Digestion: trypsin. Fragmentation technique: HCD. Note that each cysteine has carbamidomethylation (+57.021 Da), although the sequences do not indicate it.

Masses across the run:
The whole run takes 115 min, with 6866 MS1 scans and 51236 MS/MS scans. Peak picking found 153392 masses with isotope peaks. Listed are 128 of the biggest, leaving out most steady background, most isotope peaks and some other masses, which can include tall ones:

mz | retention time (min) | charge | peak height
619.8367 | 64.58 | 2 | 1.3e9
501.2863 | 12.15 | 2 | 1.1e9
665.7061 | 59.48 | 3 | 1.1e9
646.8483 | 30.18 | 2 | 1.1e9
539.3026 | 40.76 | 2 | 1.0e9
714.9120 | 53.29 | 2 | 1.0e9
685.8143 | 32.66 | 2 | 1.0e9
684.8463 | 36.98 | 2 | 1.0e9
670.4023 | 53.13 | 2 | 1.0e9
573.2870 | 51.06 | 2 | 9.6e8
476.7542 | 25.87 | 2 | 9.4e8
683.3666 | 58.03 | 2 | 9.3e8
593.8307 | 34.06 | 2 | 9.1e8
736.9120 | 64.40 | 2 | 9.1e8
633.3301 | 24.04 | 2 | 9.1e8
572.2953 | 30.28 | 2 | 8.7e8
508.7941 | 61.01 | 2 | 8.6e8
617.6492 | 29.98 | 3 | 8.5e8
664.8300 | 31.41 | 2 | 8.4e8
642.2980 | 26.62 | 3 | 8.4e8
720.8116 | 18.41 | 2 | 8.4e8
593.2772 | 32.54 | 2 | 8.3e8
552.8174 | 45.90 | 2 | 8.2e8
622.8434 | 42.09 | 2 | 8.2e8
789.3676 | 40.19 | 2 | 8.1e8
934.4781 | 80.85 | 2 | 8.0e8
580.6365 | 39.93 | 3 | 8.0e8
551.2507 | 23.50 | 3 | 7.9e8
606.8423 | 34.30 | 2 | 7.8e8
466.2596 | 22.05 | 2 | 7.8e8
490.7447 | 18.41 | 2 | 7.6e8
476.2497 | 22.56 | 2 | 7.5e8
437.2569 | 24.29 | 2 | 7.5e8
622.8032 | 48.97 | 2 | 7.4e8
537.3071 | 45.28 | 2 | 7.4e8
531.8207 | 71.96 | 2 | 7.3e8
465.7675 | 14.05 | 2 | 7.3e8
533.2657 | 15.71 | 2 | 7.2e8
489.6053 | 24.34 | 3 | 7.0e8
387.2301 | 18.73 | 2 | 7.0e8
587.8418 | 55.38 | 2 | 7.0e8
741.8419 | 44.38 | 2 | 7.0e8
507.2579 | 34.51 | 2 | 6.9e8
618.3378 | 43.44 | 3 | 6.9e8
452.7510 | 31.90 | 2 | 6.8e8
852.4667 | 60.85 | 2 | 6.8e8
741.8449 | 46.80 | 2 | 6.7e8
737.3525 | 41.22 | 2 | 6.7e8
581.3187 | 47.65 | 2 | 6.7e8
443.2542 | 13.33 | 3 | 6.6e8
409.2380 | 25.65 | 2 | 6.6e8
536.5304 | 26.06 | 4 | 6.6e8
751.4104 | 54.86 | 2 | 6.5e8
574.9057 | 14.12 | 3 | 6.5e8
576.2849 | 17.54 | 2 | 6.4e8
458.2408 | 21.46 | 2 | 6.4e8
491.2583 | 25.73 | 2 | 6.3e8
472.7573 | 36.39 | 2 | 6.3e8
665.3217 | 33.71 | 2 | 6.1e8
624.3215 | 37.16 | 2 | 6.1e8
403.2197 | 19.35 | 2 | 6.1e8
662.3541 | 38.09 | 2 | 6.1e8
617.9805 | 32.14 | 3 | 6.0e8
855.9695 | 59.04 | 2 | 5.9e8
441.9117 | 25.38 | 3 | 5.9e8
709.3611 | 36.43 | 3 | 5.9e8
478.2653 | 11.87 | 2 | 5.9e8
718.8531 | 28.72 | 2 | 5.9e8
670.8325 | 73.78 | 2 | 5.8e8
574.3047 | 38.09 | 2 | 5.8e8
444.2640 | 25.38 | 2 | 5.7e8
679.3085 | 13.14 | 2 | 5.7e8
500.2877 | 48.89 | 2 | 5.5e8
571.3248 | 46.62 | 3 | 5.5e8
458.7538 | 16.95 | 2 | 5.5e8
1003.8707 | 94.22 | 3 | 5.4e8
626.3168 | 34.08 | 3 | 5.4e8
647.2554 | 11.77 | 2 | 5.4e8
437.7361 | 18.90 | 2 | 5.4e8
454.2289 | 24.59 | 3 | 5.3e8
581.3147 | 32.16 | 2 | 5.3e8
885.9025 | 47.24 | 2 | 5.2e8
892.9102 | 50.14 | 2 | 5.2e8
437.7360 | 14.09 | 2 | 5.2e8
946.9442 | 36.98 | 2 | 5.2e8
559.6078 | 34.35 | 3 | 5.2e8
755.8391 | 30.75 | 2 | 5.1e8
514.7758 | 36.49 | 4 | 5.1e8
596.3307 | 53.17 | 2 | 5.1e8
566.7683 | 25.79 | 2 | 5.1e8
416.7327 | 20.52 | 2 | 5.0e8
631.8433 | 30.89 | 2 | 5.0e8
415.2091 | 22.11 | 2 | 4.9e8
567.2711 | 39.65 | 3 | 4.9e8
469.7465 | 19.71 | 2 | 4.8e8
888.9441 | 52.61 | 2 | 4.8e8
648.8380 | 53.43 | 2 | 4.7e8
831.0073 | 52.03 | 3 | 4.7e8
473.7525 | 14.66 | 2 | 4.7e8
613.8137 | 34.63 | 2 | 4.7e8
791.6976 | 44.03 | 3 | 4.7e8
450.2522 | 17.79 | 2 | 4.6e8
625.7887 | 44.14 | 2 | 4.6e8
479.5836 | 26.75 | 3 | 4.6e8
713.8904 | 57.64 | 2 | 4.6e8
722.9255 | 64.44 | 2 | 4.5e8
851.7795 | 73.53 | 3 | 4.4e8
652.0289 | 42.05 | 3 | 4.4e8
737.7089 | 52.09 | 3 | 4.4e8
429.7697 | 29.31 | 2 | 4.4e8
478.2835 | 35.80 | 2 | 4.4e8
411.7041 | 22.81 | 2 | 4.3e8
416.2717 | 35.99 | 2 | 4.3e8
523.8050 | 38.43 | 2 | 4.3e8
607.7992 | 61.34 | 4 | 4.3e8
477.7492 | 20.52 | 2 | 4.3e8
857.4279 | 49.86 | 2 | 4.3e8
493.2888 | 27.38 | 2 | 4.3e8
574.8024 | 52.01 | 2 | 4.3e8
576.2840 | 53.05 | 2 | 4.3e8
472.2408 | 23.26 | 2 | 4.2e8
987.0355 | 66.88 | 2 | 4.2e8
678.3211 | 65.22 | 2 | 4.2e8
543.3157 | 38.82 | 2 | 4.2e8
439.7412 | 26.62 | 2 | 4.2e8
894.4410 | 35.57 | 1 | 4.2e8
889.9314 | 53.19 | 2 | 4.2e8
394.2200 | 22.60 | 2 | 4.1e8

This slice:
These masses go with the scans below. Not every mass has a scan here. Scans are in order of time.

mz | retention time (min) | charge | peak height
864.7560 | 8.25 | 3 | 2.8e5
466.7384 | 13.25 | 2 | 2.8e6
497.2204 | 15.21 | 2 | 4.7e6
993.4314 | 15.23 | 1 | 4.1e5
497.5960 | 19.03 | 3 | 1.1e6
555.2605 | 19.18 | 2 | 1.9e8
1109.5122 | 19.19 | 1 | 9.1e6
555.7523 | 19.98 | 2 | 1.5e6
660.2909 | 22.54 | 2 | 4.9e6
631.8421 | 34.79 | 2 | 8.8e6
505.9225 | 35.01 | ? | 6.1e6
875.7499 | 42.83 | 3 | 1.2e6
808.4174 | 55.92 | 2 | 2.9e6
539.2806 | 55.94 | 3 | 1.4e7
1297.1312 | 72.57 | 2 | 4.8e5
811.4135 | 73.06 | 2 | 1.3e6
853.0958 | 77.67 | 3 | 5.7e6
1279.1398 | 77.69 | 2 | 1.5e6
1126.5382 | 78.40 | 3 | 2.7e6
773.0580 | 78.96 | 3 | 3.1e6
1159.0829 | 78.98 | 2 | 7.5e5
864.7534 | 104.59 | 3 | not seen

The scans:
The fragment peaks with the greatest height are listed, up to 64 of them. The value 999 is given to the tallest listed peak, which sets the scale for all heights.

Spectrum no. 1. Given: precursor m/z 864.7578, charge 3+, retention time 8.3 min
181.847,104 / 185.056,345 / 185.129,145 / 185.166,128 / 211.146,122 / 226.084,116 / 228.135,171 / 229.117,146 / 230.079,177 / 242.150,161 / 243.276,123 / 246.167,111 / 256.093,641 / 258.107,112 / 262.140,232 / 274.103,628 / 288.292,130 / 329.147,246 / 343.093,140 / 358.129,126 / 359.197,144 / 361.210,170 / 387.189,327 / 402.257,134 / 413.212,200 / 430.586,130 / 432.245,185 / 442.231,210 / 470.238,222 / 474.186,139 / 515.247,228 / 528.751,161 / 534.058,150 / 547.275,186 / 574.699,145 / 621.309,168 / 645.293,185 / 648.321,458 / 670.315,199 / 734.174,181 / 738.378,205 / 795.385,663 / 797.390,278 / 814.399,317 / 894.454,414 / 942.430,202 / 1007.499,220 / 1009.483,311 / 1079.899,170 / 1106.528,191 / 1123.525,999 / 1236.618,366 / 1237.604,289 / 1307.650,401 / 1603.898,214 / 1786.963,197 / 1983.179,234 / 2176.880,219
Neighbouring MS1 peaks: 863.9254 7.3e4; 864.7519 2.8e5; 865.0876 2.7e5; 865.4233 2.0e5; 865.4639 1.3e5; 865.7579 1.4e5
Interpretation: DSAIQEAVQNASAAINDVFTDAVDK (confidence 99%)
Ions assigned: {"b2-H2O": 185.056, "int. AI": 185.129, "int. VQ": 228.135, "int. ND": 230.079, "int. IQ": 242.150, "b3-H2O": 256.093, "int. QE": 258.107, "y2": 262.140, "b3": 274.103, "int. QEA": 329.147, "y3": 361.210, "b4": 387.189, "int. AVQN": 413.212, "y4": 432.245, "int. AIQE": 442.231, "b5": 515.247, "y5": 547.275, "y6": 648.321, "y7": 795.385, "b8": 814.399, "y8": 894.454, "y9": 1009.483, "y10": 1123.525, "y11": 1236.618, "y12": 1307.650}

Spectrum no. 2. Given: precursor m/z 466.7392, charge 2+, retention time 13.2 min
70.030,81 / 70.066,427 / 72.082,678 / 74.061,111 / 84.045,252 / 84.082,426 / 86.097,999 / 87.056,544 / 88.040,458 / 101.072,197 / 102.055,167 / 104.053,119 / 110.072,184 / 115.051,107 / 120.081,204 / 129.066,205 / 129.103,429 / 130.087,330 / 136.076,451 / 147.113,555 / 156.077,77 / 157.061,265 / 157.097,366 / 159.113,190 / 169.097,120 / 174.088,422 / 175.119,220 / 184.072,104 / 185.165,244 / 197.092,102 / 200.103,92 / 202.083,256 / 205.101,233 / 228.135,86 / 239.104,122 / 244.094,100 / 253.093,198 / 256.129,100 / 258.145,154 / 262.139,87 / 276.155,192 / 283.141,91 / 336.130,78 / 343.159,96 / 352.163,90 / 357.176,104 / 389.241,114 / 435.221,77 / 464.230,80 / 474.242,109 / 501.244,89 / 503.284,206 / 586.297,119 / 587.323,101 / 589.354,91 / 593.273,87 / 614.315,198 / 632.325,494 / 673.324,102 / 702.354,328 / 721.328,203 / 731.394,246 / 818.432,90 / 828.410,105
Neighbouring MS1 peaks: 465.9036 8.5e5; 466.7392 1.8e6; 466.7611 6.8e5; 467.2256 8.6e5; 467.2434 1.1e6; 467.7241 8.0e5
Interpretation: NSVENLEK (confidence 99%)
Ions assigned: {"imm. V": 72.082, "imm. E-H2O": 84.045, "imm. K-NH3": 84.082, "imm. L/I": 86.097, "a1": 87.056, "imm. E": 102.055, "y1-H2O": 129.103, "y1-NH3": 130.087, "y1": 147.113, "a2": 174.088, "b2-H2O": 184.072, "b2": 202.083, "int. NL": 228.135, "int. EN": 244.094, "y2-H2O": 258.145, "y2": 276.155, "b3-H2O": 283.141, "int. VEN": 343.159, "int. ENL": 357.176, "y3": 389.241, "y4": 503.284, "y5-H2O": 614.315, "y5": 632.325, "y6": 731.394, "y7": 818.432}

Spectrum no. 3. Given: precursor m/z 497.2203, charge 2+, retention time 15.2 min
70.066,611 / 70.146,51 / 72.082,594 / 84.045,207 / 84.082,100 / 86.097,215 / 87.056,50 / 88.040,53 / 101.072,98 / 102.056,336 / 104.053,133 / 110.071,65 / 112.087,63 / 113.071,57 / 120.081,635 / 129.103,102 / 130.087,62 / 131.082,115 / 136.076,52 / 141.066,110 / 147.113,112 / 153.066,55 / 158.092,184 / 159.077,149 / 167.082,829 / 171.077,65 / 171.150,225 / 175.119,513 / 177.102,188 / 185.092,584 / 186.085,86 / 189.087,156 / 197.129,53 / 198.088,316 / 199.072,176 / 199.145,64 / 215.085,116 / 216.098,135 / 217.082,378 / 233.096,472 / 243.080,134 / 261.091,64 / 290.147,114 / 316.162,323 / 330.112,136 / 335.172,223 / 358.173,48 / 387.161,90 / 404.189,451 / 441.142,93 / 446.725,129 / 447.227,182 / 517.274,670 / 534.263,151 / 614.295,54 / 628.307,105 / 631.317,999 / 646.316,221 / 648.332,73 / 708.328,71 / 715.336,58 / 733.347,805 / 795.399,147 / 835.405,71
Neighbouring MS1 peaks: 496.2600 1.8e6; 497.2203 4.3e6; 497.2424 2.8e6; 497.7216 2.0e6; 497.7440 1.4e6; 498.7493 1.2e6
Interpretation: EMSELNDR (confidence 99%)
Ions assigned: {"imm. E-H2O": 84.045, "imm. L/I": 86.097, "imm. N": 87.056, "imm. D": 88.040, "a1": 102.056, "imm. M": 104.053, "imm. R-NH3": 112.087, "y1-NH3": 158.092, "y1": 175.119, "a2": 233.096, "b2-H2O": 243.080, "b2": 261.091, "y2": 290.147, "b3-H2O": 330.112, "y6-H2O++": 358.173, "y3-NH3": 387.161, "y3": 404.189, "y4": 517.274, "y5-H2O": 628.307, "y5": 646.316, "y6-H2O": 715.336, "y6": 733.347}
Another precursor seems to contribute: ASGFPSTNGR (2+, m/z 497.24): b2 159.077, b3 216.098, y5 534.263, y6 631.317, y8 835.405

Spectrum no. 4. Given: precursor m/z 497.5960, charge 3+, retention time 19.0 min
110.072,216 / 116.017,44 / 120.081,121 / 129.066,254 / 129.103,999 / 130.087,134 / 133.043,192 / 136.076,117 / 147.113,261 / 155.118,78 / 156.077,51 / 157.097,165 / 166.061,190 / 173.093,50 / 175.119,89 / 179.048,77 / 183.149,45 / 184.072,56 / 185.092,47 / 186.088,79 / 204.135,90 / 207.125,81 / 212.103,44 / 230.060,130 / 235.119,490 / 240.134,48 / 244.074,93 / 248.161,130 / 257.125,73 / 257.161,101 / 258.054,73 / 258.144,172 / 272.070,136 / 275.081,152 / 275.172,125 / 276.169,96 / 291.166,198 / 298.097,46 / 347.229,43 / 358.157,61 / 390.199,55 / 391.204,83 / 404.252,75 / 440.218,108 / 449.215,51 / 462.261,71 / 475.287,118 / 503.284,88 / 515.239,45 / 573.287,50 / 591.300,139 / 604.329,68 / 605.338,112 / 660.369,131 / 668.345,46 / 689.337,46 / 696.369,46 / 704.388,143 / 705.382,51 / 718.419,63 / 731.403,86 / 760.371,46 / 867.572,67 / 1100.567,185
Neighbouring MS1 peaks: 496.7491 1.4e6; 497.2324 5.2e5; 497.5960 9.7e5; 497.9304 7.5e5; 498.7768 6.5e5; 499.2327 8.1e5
Interpretation: GVPHPNSAAGQALSGK (confidence 99%)
Ions assigned: {"imm. H": 110.072, "a2": 129.103, "y1-NH3": 130.087, "y1": 147.113, "b2": 157.097, "y2": 204.135, "int. LSG-H2O": 240.134, "int. AGQ": 257.125, "int. LSG": 258.144, "y3": 291.166, "b4": 391.204, "y4": 404.252, "y5": 475.287, "y7": 660.369, "b7": 689.337, "y8": 731.403, "b8": 760.371, "y12": 1100.567}

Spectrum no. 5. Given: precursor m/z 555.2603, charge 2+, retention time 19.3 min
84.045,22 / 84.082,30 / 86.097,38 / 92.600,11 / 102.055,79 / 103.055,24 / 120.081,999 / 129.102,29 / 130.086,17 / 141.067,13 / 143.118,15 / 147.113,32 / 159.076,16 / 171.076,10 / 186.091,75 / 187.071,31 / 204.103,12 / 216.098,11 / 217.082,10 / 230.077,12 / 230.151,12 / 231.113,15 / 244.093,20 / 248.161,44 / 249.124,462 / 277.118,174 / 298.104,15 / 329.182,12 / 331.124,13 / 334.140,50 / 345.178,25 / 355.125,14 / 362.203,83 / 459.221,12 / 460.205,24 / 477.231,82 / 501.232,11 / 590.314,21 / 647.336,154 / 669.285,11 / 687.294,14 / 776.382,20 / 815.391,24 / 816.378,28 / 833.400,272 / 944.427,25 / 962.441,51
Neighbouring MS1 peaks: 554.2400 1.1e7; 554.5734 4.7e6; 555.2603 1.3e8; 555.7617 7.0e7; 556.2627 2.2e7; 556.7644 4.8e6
Interpretation: FEGEGLDNTK (confidence 99%)
Ions assigned: {"imm. E-H2O": 84.045, "imm. K-NH3": 84.082, "imm. L/I": 86.097, "imm. E": 102.055, "imm. F": 120.081, "y1-H2O": 129.102, "y1-NH3": 130.086, "y1": 147.113, "int. EG-CO": 159.076, "int. EG": 187.071, "int. NT": 216.098, "int. DN": 230.077, "y2-H2O": 230.151, "int. GEG": 244.093, "y2": 248.161, "a2": 249.124, "b2": 277.118, "int. DNT": 331.124, "b3": 334.140, "y3-NH3": 345.178, "y3": 362.203, "y4-H2O": 459.221, "y4-NH3": 460.205, "y4": 477.231, "y5": 590.314, "y6": 647.336, "y7": 776.382, "y8-H2O": 815.391, "y8-NH3": 816.378, "y8": 833.400, "y9-H2O": 944.427, "y9": 962.441}

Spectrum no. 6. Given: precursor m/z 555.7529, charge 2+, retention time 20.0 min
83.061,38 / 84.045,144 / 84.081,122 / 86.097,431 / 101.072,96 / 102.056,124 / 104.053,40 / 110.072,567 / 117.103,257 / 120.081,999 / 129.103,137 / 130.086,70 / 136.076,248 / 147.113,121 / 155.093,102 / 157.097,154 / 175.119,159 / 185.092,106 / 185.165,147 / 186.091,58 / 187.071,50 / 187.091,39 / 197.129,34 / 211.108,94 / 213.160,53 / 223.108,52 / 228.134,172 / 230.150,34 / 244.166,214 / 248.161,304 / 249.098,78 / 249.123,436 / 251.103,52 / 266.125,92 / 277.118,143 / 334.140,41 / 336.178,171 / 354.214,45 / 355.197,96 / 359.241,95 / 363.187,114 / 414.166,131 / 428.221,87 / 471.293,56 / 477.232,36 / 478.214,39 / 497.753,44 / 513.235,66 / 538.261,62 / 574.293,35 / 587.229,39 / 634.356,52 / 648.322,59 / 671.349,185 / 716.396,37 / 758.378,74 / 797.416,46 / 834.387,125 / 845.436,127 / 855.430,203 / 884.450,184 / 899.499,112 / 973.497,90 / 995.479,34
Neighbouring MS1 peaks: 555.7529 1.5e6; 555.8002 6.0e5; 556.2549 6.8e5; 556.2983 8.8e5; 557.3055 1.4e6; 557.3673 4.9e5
Against scan 5, the neutral mass is about 0.99 Da heavier. Recurring here: scan 5's b2, b3, y1 and y2. Shifted by that mass: scan 5's y3 to 363.187, y4 to 478.214, y6 to 648.322, y8 to 834.387.
Interpretation: FEGEGLDN(deam)TK (confidence 99%)
Ions assigned: {"imm. E-H2O": 84.045, "imm. K-NH3": 84.081, "imm. L/I": 86.097, "imm. E": 102.056, "imm. F": 120.081, "y1-H2O": 129.103, "y1-NH3": 130.086, "y1": 147.113, "y2-H2O": 230.150, "y2": 248.161, "a2": 249.123, "b2": 277.118, "b3": 334.140, "y3": 363.187, "y4": 478.214, "y6": 648.322, "y8": 834.387}

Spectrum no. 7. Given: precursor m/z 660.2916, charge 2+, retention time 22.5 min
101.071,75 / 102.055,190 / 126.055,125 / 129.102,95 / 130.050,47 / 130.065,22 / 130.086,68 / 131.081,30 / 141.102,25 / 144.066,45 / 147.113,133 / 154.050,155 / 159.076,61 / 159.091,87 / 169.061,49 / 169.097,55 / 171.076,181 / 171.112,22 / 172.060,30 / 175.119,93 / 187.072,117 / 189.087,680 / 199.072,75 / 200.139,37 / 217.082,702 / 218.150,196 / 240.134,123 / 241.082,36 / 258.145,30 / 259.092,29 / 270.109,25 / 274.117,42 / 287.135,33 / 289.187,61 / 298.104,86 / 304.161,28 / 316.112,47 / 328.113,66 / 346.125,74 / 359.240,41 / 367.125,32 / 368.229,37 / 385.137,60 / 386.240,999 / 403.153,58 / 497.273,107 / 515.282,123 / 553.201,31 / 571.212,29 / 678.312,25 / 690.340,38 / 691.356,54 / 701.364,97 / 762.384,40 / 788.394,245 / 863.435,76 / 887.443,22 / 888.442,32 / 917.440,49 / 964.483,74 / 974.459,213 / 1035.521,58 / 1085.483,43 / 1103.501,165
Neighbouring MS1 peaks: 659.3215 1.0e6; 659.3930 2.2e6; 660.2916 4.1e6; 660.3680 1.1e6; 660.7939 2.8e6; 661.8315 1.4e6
Interpretation: SEEGESWEPAAK (confidence 99%)
Ions assigned: {"imm. E": 102.055, "y1-H2O": 129.102, "y1-NH3": 130.086, "int. PA-CO": 141.102, "y1": 147.113, "int. EG-CO": 159.076, "imm. W": 159.091, "int. EG-H2O": 169.061, "int. PA": 169.097, "int. EG": 187.072, "a2": 189.087, "b2-H2O": 199.072, "y2-H2O": 200.139, "b2": 217.082, "y2": 218.150, "int. PAA": 240.134, "int. EE-H2O": 241.082, "int. EE": 259.092, "int. SW": 274.117, "y3": 289.187, "int. EEG-H2O": 298.104, "int. EEG": 316.112, "b3-H2O": 328.113, "b3": 346.125, "y4-H2O": 368.229, "b4-H2O": 385.137, "y4": 386.240, "y5-H2O": 497.273, "y5": 515.282, "y6": 701.364, "y7": 788.394, "y8": 917.440, "y9": 974.459, "y10-H2O": 1085.483, "y10": 1103.501}

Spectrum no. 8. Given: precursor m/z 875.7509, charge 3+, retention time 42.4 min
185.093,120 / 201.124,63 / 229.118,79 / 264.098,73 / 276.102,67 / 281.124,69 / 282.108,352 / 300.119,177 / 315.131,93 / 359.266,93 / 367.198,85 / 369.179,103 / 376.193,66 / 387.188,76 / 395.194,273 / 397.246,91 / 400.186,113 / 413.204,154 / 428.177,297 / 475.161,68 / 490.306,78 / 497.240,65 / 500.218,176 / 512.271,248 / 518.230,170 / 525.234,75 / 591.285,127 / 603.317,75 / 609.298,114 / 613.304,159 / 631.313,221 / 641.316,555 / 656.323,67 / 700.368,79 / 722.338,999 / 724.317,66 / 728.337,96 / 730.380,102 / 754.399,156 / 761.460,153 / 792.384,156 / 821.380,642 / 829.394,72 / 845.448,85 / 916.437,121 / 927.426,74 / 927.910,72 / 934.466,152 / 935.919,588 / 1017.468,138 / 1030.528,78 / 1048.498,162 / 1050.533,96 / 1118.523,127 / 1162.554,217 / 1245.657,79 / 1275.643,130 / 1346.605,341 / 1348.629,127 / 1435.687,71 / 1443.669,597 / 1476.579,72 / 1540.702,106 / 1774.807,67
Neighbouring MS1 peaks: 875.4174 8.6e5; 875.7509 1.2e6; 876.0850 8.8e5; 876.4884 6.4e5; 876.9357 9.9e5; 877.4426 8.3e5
Interpretation: DPSLVEIPSNEPPMTTSTHSQGGSR via the M+1 peak (confidence 99%)
Ions assigned: {"a2": 185.093, "int. SL": 201.124, "int. VE": 229.118, "b3-H2O": 282.108, "b3": 300.119, "y4": 376.193, "b4-H2O": 395.194, "int. PSLV": 397.246, "b4": 413.204, "int. PSNE": 428.177, "b5": 512.271, "int. PMTTS": 518.230, "int. PSNEP": 525.234, "y6": 591.285, "b6": 641.316, "y14++": 722.338, "y7": 728.337, "b7": 754.399, "y8": 829.394, "y9": 916.437, "y18++": 935.919, "y10": 1017.468, "y11": 1118.523, "y13": 1346.605, "y14": 1443.669}

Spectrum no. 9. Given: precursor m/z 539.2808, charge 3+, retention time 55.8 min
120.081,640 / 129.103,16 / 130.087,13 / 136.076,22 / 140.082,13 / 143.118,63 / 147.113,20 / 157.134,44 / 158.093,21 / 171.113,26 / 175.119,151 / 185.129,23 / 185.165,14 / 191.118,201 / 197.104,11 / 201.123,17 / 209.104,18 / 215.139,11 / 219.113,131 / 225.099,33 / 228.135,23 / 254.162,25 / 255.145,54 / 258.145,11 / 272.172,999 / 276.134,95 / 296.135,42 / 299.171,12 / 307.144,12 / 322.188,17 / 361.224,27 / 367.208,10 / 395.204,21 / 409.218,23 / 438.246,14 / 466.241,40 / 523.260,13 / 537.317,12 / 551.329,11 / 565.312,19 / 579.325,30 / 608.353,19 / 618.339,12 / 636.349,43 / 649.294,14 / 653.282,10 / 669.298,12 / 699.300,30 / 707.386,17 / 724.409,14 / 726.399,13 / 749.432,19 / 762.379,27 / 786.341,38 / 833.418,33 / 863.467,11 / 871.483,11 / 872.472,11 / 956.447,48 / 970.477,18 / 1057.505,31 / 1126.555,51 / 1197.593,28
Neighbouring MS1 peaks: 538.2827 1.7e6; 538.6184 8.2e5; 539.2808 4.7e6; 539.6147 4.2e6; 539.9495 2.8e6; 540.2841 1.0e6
Interpretation: FAGIGISHALFDDPR (confidence 99%)
Ions assigned: {"imm. F": 120.081, "int. GI-CO": 143.118, "int. AL-CO": 157.134, "y1-NH3": 158.093, "int. GI": 171.113, "y1": 175.119, "int. AL": 185.129, "a2": 191.118, "int. SH-CO": 197.104, "int. IS": 201.123, "int. HA": 209.104, "b2": 219.113, "int. SH": 225.099, "int. GIG": 228.135, "y2-H2O": 254.162, "y2-NH3": 255.145, "int. GIS": 258.145, "y2": 272.172, "b3": 276.134, "int. SHA": 296.135, "int. AGIG": 299.171, "int. HAL": 322.188, "int. GISH": 395.204, "int. ISHA": 409.218, "y5": 649.294, "y6": 762.379, "y7": 833.418, "y8": 970.477, "y9": 1057.505}

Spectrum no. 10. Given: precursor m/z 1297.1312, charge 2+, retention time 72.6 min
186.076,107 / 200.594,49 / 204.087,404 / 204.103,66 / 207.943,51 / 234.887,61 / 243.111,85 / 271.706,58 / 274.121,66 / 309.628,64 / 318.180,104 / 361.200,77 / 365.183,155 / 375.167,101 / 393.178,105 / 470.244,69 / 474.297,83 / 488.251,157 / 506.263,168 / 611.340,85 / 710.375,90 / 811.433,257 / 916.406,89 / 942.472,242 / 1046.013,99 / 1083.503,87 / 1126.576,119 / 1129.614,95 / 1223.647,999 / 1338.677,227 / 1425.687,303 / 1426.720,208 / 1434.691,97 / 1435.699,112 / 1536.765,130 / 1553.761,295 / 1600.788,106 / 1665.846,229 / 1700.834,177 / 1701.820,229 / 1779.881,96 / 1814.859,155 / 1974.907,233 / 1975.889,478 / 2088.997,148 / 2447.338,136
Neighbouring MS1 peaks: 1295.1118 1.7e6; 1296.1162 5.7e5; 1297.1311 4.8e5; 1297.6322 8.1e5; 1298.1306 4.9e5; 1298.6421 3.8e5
Interpretation: STGFLICNFQSDPALMTTTYAVR (confidence 99%)
Ions assigned: {"int. IC": 274.121, "int. GFL": 318.180, "a4": 365.183, "b4-H2O": 375.167, "b4": 393.178, "b5-H2O": 488.251, "b5": 506.263, "y6": 710.375, "y7": 811.433, "y8": 942.472, "y10": 1126.576, "y11": 1223.647, "y12": 1338.677, "y13": 1425.687, "y14": 1553.761, "y15": 1700.834, "y16": 1814.859, "y17": 1974.907}

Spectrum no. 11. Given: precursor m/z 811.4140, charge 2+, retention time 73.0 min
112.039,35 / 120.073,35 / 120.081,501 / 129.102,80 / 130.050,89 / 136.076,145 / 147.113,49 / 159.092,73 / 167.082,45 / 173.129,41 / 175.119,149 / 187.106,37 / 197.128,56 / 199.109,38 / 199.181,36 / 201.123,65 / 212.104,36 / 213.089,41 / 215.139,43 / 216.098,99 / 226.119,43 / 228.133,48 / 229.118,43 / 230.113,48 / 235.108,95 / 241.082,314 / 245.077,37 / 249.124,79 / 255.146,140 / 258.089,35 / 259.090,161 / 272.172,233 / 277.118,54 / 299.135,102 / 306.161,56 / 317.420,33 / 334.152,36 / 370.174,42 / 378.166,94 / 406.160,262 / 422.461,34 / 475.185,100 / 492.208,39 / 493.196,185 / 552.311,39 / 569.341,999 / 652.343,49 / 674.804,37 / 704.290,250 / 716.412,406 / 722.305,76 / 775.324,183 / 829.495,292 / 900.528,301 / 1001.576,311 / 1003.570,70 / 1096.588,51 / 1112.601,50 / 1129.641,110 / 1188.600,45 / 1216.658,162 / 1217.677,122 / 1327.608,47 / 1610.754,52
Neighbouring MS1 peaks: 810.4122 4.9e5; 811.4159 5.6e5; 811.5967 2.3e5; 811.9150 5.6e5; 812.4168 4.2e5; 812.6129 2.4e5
Interpretation: (ac)-SEFSQTALFPSLPR (confidence 99%)
Ions assigned: {"imm. F": 120.081, "b1": 130.050, "int. SL-CO": 173.129, "y1": 175.119, "int. SL": 201.123, "int. QT-H2O": 212.104, "int. SQ": 216.098, "int. QT": 230.113, "int. FS": 235.108, "b2-H2O": 241.082, "int. EF-CO": 249.124, "y2-NH3": 255.146, "b2": 259.090, "y2": 272.172, "int. EF": 277.118, "a3": 378.166, "b3": 406.160, "b4-H2O": 475.185, "int. EFSQ": 492.208, "b4": 493.196, "y5-NH3": 552.311, "y5": 569.341, "b6-H2O": 704.290, "y6": 716.412, "b6": 722.305, "b7-H2O": 775.324, "y7": 829.495, "y8": 900.528, "y9": 1001.576, "y10-NH3": 1112.601, "y10": 1129.641, "y11": 1216.658}

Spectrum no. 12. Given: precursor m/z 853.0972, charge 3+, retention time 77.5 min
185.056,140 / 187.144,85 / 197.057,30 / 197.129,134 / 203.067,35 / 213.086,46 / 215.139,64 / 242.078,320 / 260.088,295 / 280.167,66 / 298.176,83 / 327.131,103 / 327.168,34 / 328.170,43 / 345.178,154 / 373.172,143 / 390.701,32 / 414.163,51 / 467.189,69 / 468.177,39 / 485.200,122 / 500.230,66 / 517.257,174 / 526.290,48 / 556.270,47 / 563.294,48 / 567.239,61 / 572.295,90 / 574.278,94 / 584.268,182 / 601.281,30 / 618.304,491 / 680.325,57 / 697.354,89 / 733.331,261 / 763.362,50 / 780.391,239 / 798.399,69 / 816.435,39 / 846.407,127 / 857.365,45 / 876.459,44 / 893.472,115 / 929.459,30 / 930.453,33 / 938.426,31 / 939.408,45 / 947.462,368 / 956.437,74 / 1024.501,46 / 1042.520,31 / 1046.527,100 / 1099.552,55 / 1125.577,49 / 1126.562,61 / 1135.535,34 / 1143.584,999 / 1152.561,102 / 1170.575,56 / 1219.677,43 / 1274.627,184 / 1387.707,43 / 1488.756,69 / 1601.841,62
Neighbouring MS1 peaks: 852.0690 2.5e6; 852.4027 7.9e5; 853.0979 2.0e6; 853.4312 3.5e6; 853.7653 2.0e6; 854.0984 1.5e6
Interpretation: DSGLPDNSAVLTIMPVTLDTPMNR (confidence 99%)
Ions assigned: {"b2-H2O": 185.056, "int. LT-CO": 187.144, "int. PV": 197.129, "b2": 203.067, "int. PD": 213.086, "int. LT": 215.139, "b3-H2O": 242.078, "b3": 260.088, "int. PVT-H2O": 280.167, "int. PVT": 298.176, "int. PDN": 327.131, "int. MPV": 328.170, "a4": 345.178, "b4": 373.172, "int. PDNS": 414.163, "int. PDNSA": 485.200, "y4-NH3": 500.230, "y4": 517.257, "int. PVTLD": 526.290, "y10-H2O++": 563.294, "b6-H2O": 567.239, "y10++": 572.295, "int. PDNSAV": 584.268, "y5-NH3": 601.281, "y5": 618.304, "y6": 733.331, "y7": 846.407, "b9": 857.365, "y8-H2O": 929.459, "b10-H2O": 938.426, "b10-NH3": 939.408, "y8": 947.462, "b10": 956.437, "y9": 1046.527, "y10-H2O": 1125.577, "y10-NH3": 1126.562, "y10": 1143.584, "b12-H2O": 1152.561, "b12": 1170.575, "y11": 1274.627, "y12": 1387.707, "y13": 1488.756, "y14": 1601.841}

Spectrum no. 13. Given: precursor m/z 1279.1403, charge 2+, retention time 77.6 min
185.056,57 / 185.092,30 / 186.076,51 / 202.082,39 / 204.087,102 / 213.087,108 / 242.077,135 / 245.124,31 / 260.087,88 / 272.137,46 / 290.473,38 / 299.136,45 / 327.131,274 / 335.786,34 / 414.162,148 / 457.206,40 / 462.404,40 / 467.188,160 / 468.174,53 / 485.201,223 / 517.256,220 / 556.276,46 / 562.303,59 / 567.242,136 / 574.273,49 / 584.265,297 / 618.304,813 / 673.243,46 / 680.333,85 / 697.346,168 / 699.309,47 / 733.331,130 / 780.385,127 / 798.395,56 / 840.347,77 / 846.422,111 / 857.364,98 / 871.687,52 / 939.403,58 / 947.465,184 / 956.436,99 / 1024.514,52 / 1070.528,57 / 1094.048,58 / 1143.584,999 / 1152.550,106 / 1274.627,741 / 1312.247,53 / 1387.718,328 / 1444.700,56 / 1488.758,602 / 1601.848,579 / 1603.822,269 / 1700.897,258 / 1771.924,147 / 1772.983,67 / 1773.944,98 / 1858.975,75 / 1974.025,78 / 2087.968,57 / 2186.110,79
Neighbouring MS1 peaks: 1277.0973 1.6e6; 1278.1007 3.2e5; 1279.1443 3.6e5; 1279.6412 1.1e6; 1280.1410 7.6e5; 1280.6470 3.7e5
The same neutral mass as scan 12, at another charge and at about the same time. The peaks in common include that scan's y6, y7, y8, y10, y11, y12, y13 and y14.
Interpretation: DSGLPDNSAVLTIMPVTLDTPMNR (confidence 99%)
Ions assigned: {"b2-H2O": 185.056, "int. PD-CO": 185.092, "int. NS": 202.082, "int. PD": 213.087, "b3-H2O": 242.077, "b3": 260.087, "y2-NH3": 272.137, "int. PDN": 327.131, "int. PDNS": 414.162, "int. PDNSA": 485.201, "y4": 517.256, "b6-H2O": 567.242, "int. PDNSAV": 584.265, "y5": 618.304, "y6": 733.331, "b9-NH3": 840.347, "y7": 846.422, "b9": 857.364, "b10-NH3": 939.403, "y8": 947.465, "b10": 956.436, "y10": 1143.584, "b12-H2O": 1152.550, "y11": 1274.627, "y12": 1387.718, "y13": 1488.758, "y14": 1601.848, "y15": 1700.897, "y17": 1858.975}

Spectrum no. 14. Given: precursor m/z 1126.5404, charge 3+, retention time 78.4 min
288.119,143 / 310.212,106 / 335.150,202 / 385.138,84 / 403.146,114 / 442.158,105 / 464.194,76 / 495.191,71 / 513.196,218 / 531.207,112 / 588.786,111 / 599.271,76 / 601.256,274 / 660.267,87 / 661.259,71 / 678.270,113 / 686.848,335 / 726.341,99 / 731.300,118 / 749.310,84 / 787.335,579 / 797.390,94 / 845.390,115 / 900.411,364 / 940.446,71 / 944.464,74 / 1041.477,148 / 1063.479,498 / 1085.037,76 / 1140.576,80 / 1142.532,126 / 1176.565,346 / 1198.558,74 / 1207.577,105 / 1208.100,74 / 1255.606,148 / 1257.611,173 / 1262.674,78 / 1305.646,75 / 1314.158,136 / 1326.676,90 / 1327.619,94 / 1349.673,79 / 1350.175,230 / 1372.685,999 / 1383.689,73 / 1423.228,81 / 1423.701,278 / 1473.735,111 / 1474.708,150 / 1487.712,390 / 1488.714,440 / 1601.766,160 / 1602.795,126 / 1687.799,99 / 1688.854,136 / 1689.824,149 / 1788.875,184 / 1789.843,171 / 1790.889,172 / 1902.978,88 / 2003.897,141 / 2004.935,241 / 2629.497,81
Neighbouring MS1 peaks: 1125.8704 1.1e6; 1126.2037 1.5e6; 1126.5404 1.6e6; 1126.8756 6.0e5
Interpretation: TGEDGAFALTGSTHELTSIDPVLYIWHECR via the M+2 peak (confidence 99%)
Ions assigned: {"b3": 288.119, "int. PVL": 310.212, "y2": 335.150, "b4-H2O": 385.138, "b4": 403.146, "b5-H2O": 442.158, "y3": 464.194, "b6-H2O": 513.196, "b6": 531.207, "y8++": 588.786, "y4": 601.256, "b7-H2O": 660.267, "b7": 678.270, "y10++": 686.848, "b8-H2O": 731.300, "b8": 749.310, "y5": 787.335, "y6": 900.411, "y7": 1063.479, "y8": 1176.565, "y20-NH3++": 1198.558, "y21++": 1257.611, "y22-NH3++": 1305.646, "y22++": 1314.158, "y23++": 1349.673, "y23++ M+1": 1350.175, "y10": 1372.685, "y11": 1487.712, "y11 M+1": 1488.714, "y14": 1788.875, "b20": 2003.897}

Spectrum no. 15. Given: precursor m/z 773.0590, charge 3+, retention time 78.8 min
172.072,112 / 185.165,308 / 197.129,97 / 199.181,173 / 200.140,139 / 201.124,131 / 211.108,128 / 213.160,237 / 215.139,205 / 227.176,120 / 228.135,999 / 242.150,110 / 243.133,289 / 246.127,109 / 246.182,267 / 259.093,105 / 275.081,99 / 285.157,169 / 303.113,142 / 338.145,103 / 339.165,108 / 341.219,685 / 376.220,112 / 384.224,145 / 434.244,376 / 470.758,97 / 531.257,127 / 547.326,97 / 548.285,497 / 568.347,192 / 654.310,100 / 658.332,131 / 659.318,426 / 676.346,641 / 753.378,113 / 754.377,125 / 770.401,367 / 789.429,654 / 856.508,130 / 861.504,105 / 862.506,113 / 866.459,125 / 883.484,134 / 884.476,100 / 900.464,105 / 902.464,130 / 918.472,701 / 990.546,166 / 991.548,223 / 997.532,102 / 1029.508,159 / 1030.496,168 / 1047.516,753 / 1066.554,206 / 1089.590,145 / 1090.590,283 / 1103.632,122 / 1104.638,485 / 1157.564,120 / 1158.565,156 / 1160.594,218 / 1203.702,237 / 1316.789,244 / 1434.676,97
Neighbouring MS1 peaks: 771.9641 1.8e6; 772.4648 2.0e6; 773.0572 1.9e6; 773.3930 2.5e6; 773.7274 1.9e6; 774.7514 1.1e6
Interpretation: LVGNLASDLGGCLEEIQNGMVK (confidence 99%)
Ions assigned: {"int. GN": 172.072, "a2": 185.165, "b2": 213.160, "int. LE-CO": 215.139, "int. IQ": 242.150, "int. LE": 243.133, "y2": 246.182, "int. EE": 259.093, "int. GGC": 275.081, "int. GNL": 285.157, "int. NGM": 303.113, "b4": 384.224, "y4": 434.244, "y5-NH3": 531.257, "y5": 548.285, "b6": 568.347, "y6-NH3": 659.318, "y6": 676.346, "b8-NH3": 753.378, "b8": 770.401, "y7": 789.429, "b9-NH3": 866.459, "b9": 883.484, "y8-H2O": 900.464, "y8": 918.472, "b11": 997.532, "y9-H2O": 1029.508, "y9-NH3": 1030.496, "y9": 1047.516, "b12": 1157.564, "b12 M+1": 1158.565, "y10": 1160.594, "y13": 1434.676}
Another precursor seems to contribute: VQLVIETTLAVAGTK (2+, m/z 771.96): b2 228.135, b3 341.219, y4 376.220, y9 861.504, y10 990.546, y11 1103.632

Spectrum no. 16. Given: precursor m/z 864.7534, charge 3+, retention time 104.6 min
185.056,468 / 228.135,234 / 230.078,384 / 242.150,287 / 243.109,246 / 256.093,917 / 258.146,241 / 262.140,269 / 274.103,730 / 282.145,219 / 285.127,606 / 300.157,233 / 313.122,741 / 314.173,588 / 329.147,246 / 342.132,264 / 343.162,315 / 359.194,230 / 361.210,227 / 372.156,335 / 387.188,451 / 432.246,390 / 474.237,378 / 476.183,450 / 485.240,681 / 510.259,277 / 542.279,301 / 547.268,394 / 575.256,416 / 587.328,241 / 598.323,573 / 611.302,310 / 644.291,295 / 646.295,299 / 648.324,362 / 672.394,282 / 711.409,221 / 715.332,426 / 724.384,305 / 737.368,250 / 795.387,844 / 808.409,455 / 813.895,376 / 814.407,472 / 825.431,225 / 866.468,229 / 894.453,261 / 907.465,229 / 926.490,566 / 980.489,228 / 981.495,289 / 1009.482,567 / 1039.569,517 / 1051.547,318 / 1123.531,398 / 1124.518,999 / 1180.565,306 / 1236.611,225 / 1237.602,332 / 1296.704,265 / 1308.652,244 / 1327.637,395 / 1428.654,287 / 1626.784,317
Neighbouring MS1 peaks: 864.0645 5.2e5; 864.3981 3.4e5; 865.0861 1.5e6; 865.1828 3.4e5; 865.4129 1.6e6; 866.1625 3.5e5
Same precursor as scan 1, but 96 min later. The peaks in common include that scan's y4, y5, y6, y7, y8, y9, y10 and y11.
Interpretation: DSAIQEAVQNASAAINDVFTDAVDK (confidence 99%)
Ions assigned: {"b2-H2O": 185.056, "b3-H2O": 256.093, "y2": 262.140, "b3": 274.103, "int. EAV-H2O": 282.145, "int. EAV": 300.157, "int. QEA": 329.147, "int. IND": 343.162, "a4": 359.194, "y3": 361.210, "b4": 387.188, "y4": 432.246, "y5": 547.268, "b6": 644.291, "y6": 648.324, "b7": 715.332, "y7": 795.387, "b8": 814.407, "y8": 894.453, "y9": 1009.482, "y10": 1123.531, "y11": 1236.611}

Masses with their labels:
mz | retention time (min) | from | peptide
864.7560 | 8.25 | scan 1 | DSAIQEAVQNASAAINDVFTDAVDK
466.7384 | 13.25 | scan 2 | NSVENLEK
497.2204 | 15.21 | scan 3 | EMSELNDR
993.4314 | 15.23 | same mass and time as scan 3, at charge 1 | EMSELNDR
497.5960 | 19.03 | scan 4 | GVPHPNSAAGQALSGK
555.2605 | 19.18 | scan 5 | FEGEGLDNTK
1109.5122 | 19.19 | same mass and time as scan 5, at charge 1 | FEGEGLDNTK
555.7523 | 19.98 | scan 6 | FEGEGLDN(deam)TK
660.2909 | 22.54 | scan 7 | SEEGESWEPAAK
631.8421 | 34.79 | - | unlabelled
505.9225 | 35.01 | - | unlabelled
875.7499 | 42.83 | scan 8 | DPSLVEIPSNEPPMTTSTHSQGGSR via the M+1 peak
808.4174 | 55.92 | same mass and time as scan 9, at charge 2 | FAGIGISHALFDDPR
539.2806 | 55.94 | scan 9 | FAGIGISHALFDDPR
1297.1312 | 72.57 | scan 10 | STGFLICNFQSDPALMTTTYAVR
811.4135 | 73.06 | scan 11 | (ac)-SEFSQTALFPSLPR
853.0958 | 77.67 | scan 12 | DSGLPDNSAVLTIMPVTLDTPMNR
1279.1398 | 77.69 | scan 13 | DSGLPDNSAVLTIMPVTLDTPMNR
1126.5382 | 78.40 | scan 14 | TGEDGAFALTGSTHELTSIDPVLYIWHECR via the M+2 peak
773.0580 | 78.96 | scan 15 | LVGNLASDLGGCLEEIQNGMVK
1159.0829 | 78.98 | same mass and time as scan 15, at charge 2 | LVGNLASDLGGCLEEIQNGMVK
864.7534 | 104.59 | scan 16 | DSAIQEAVQNASAAINDVFTDAVDK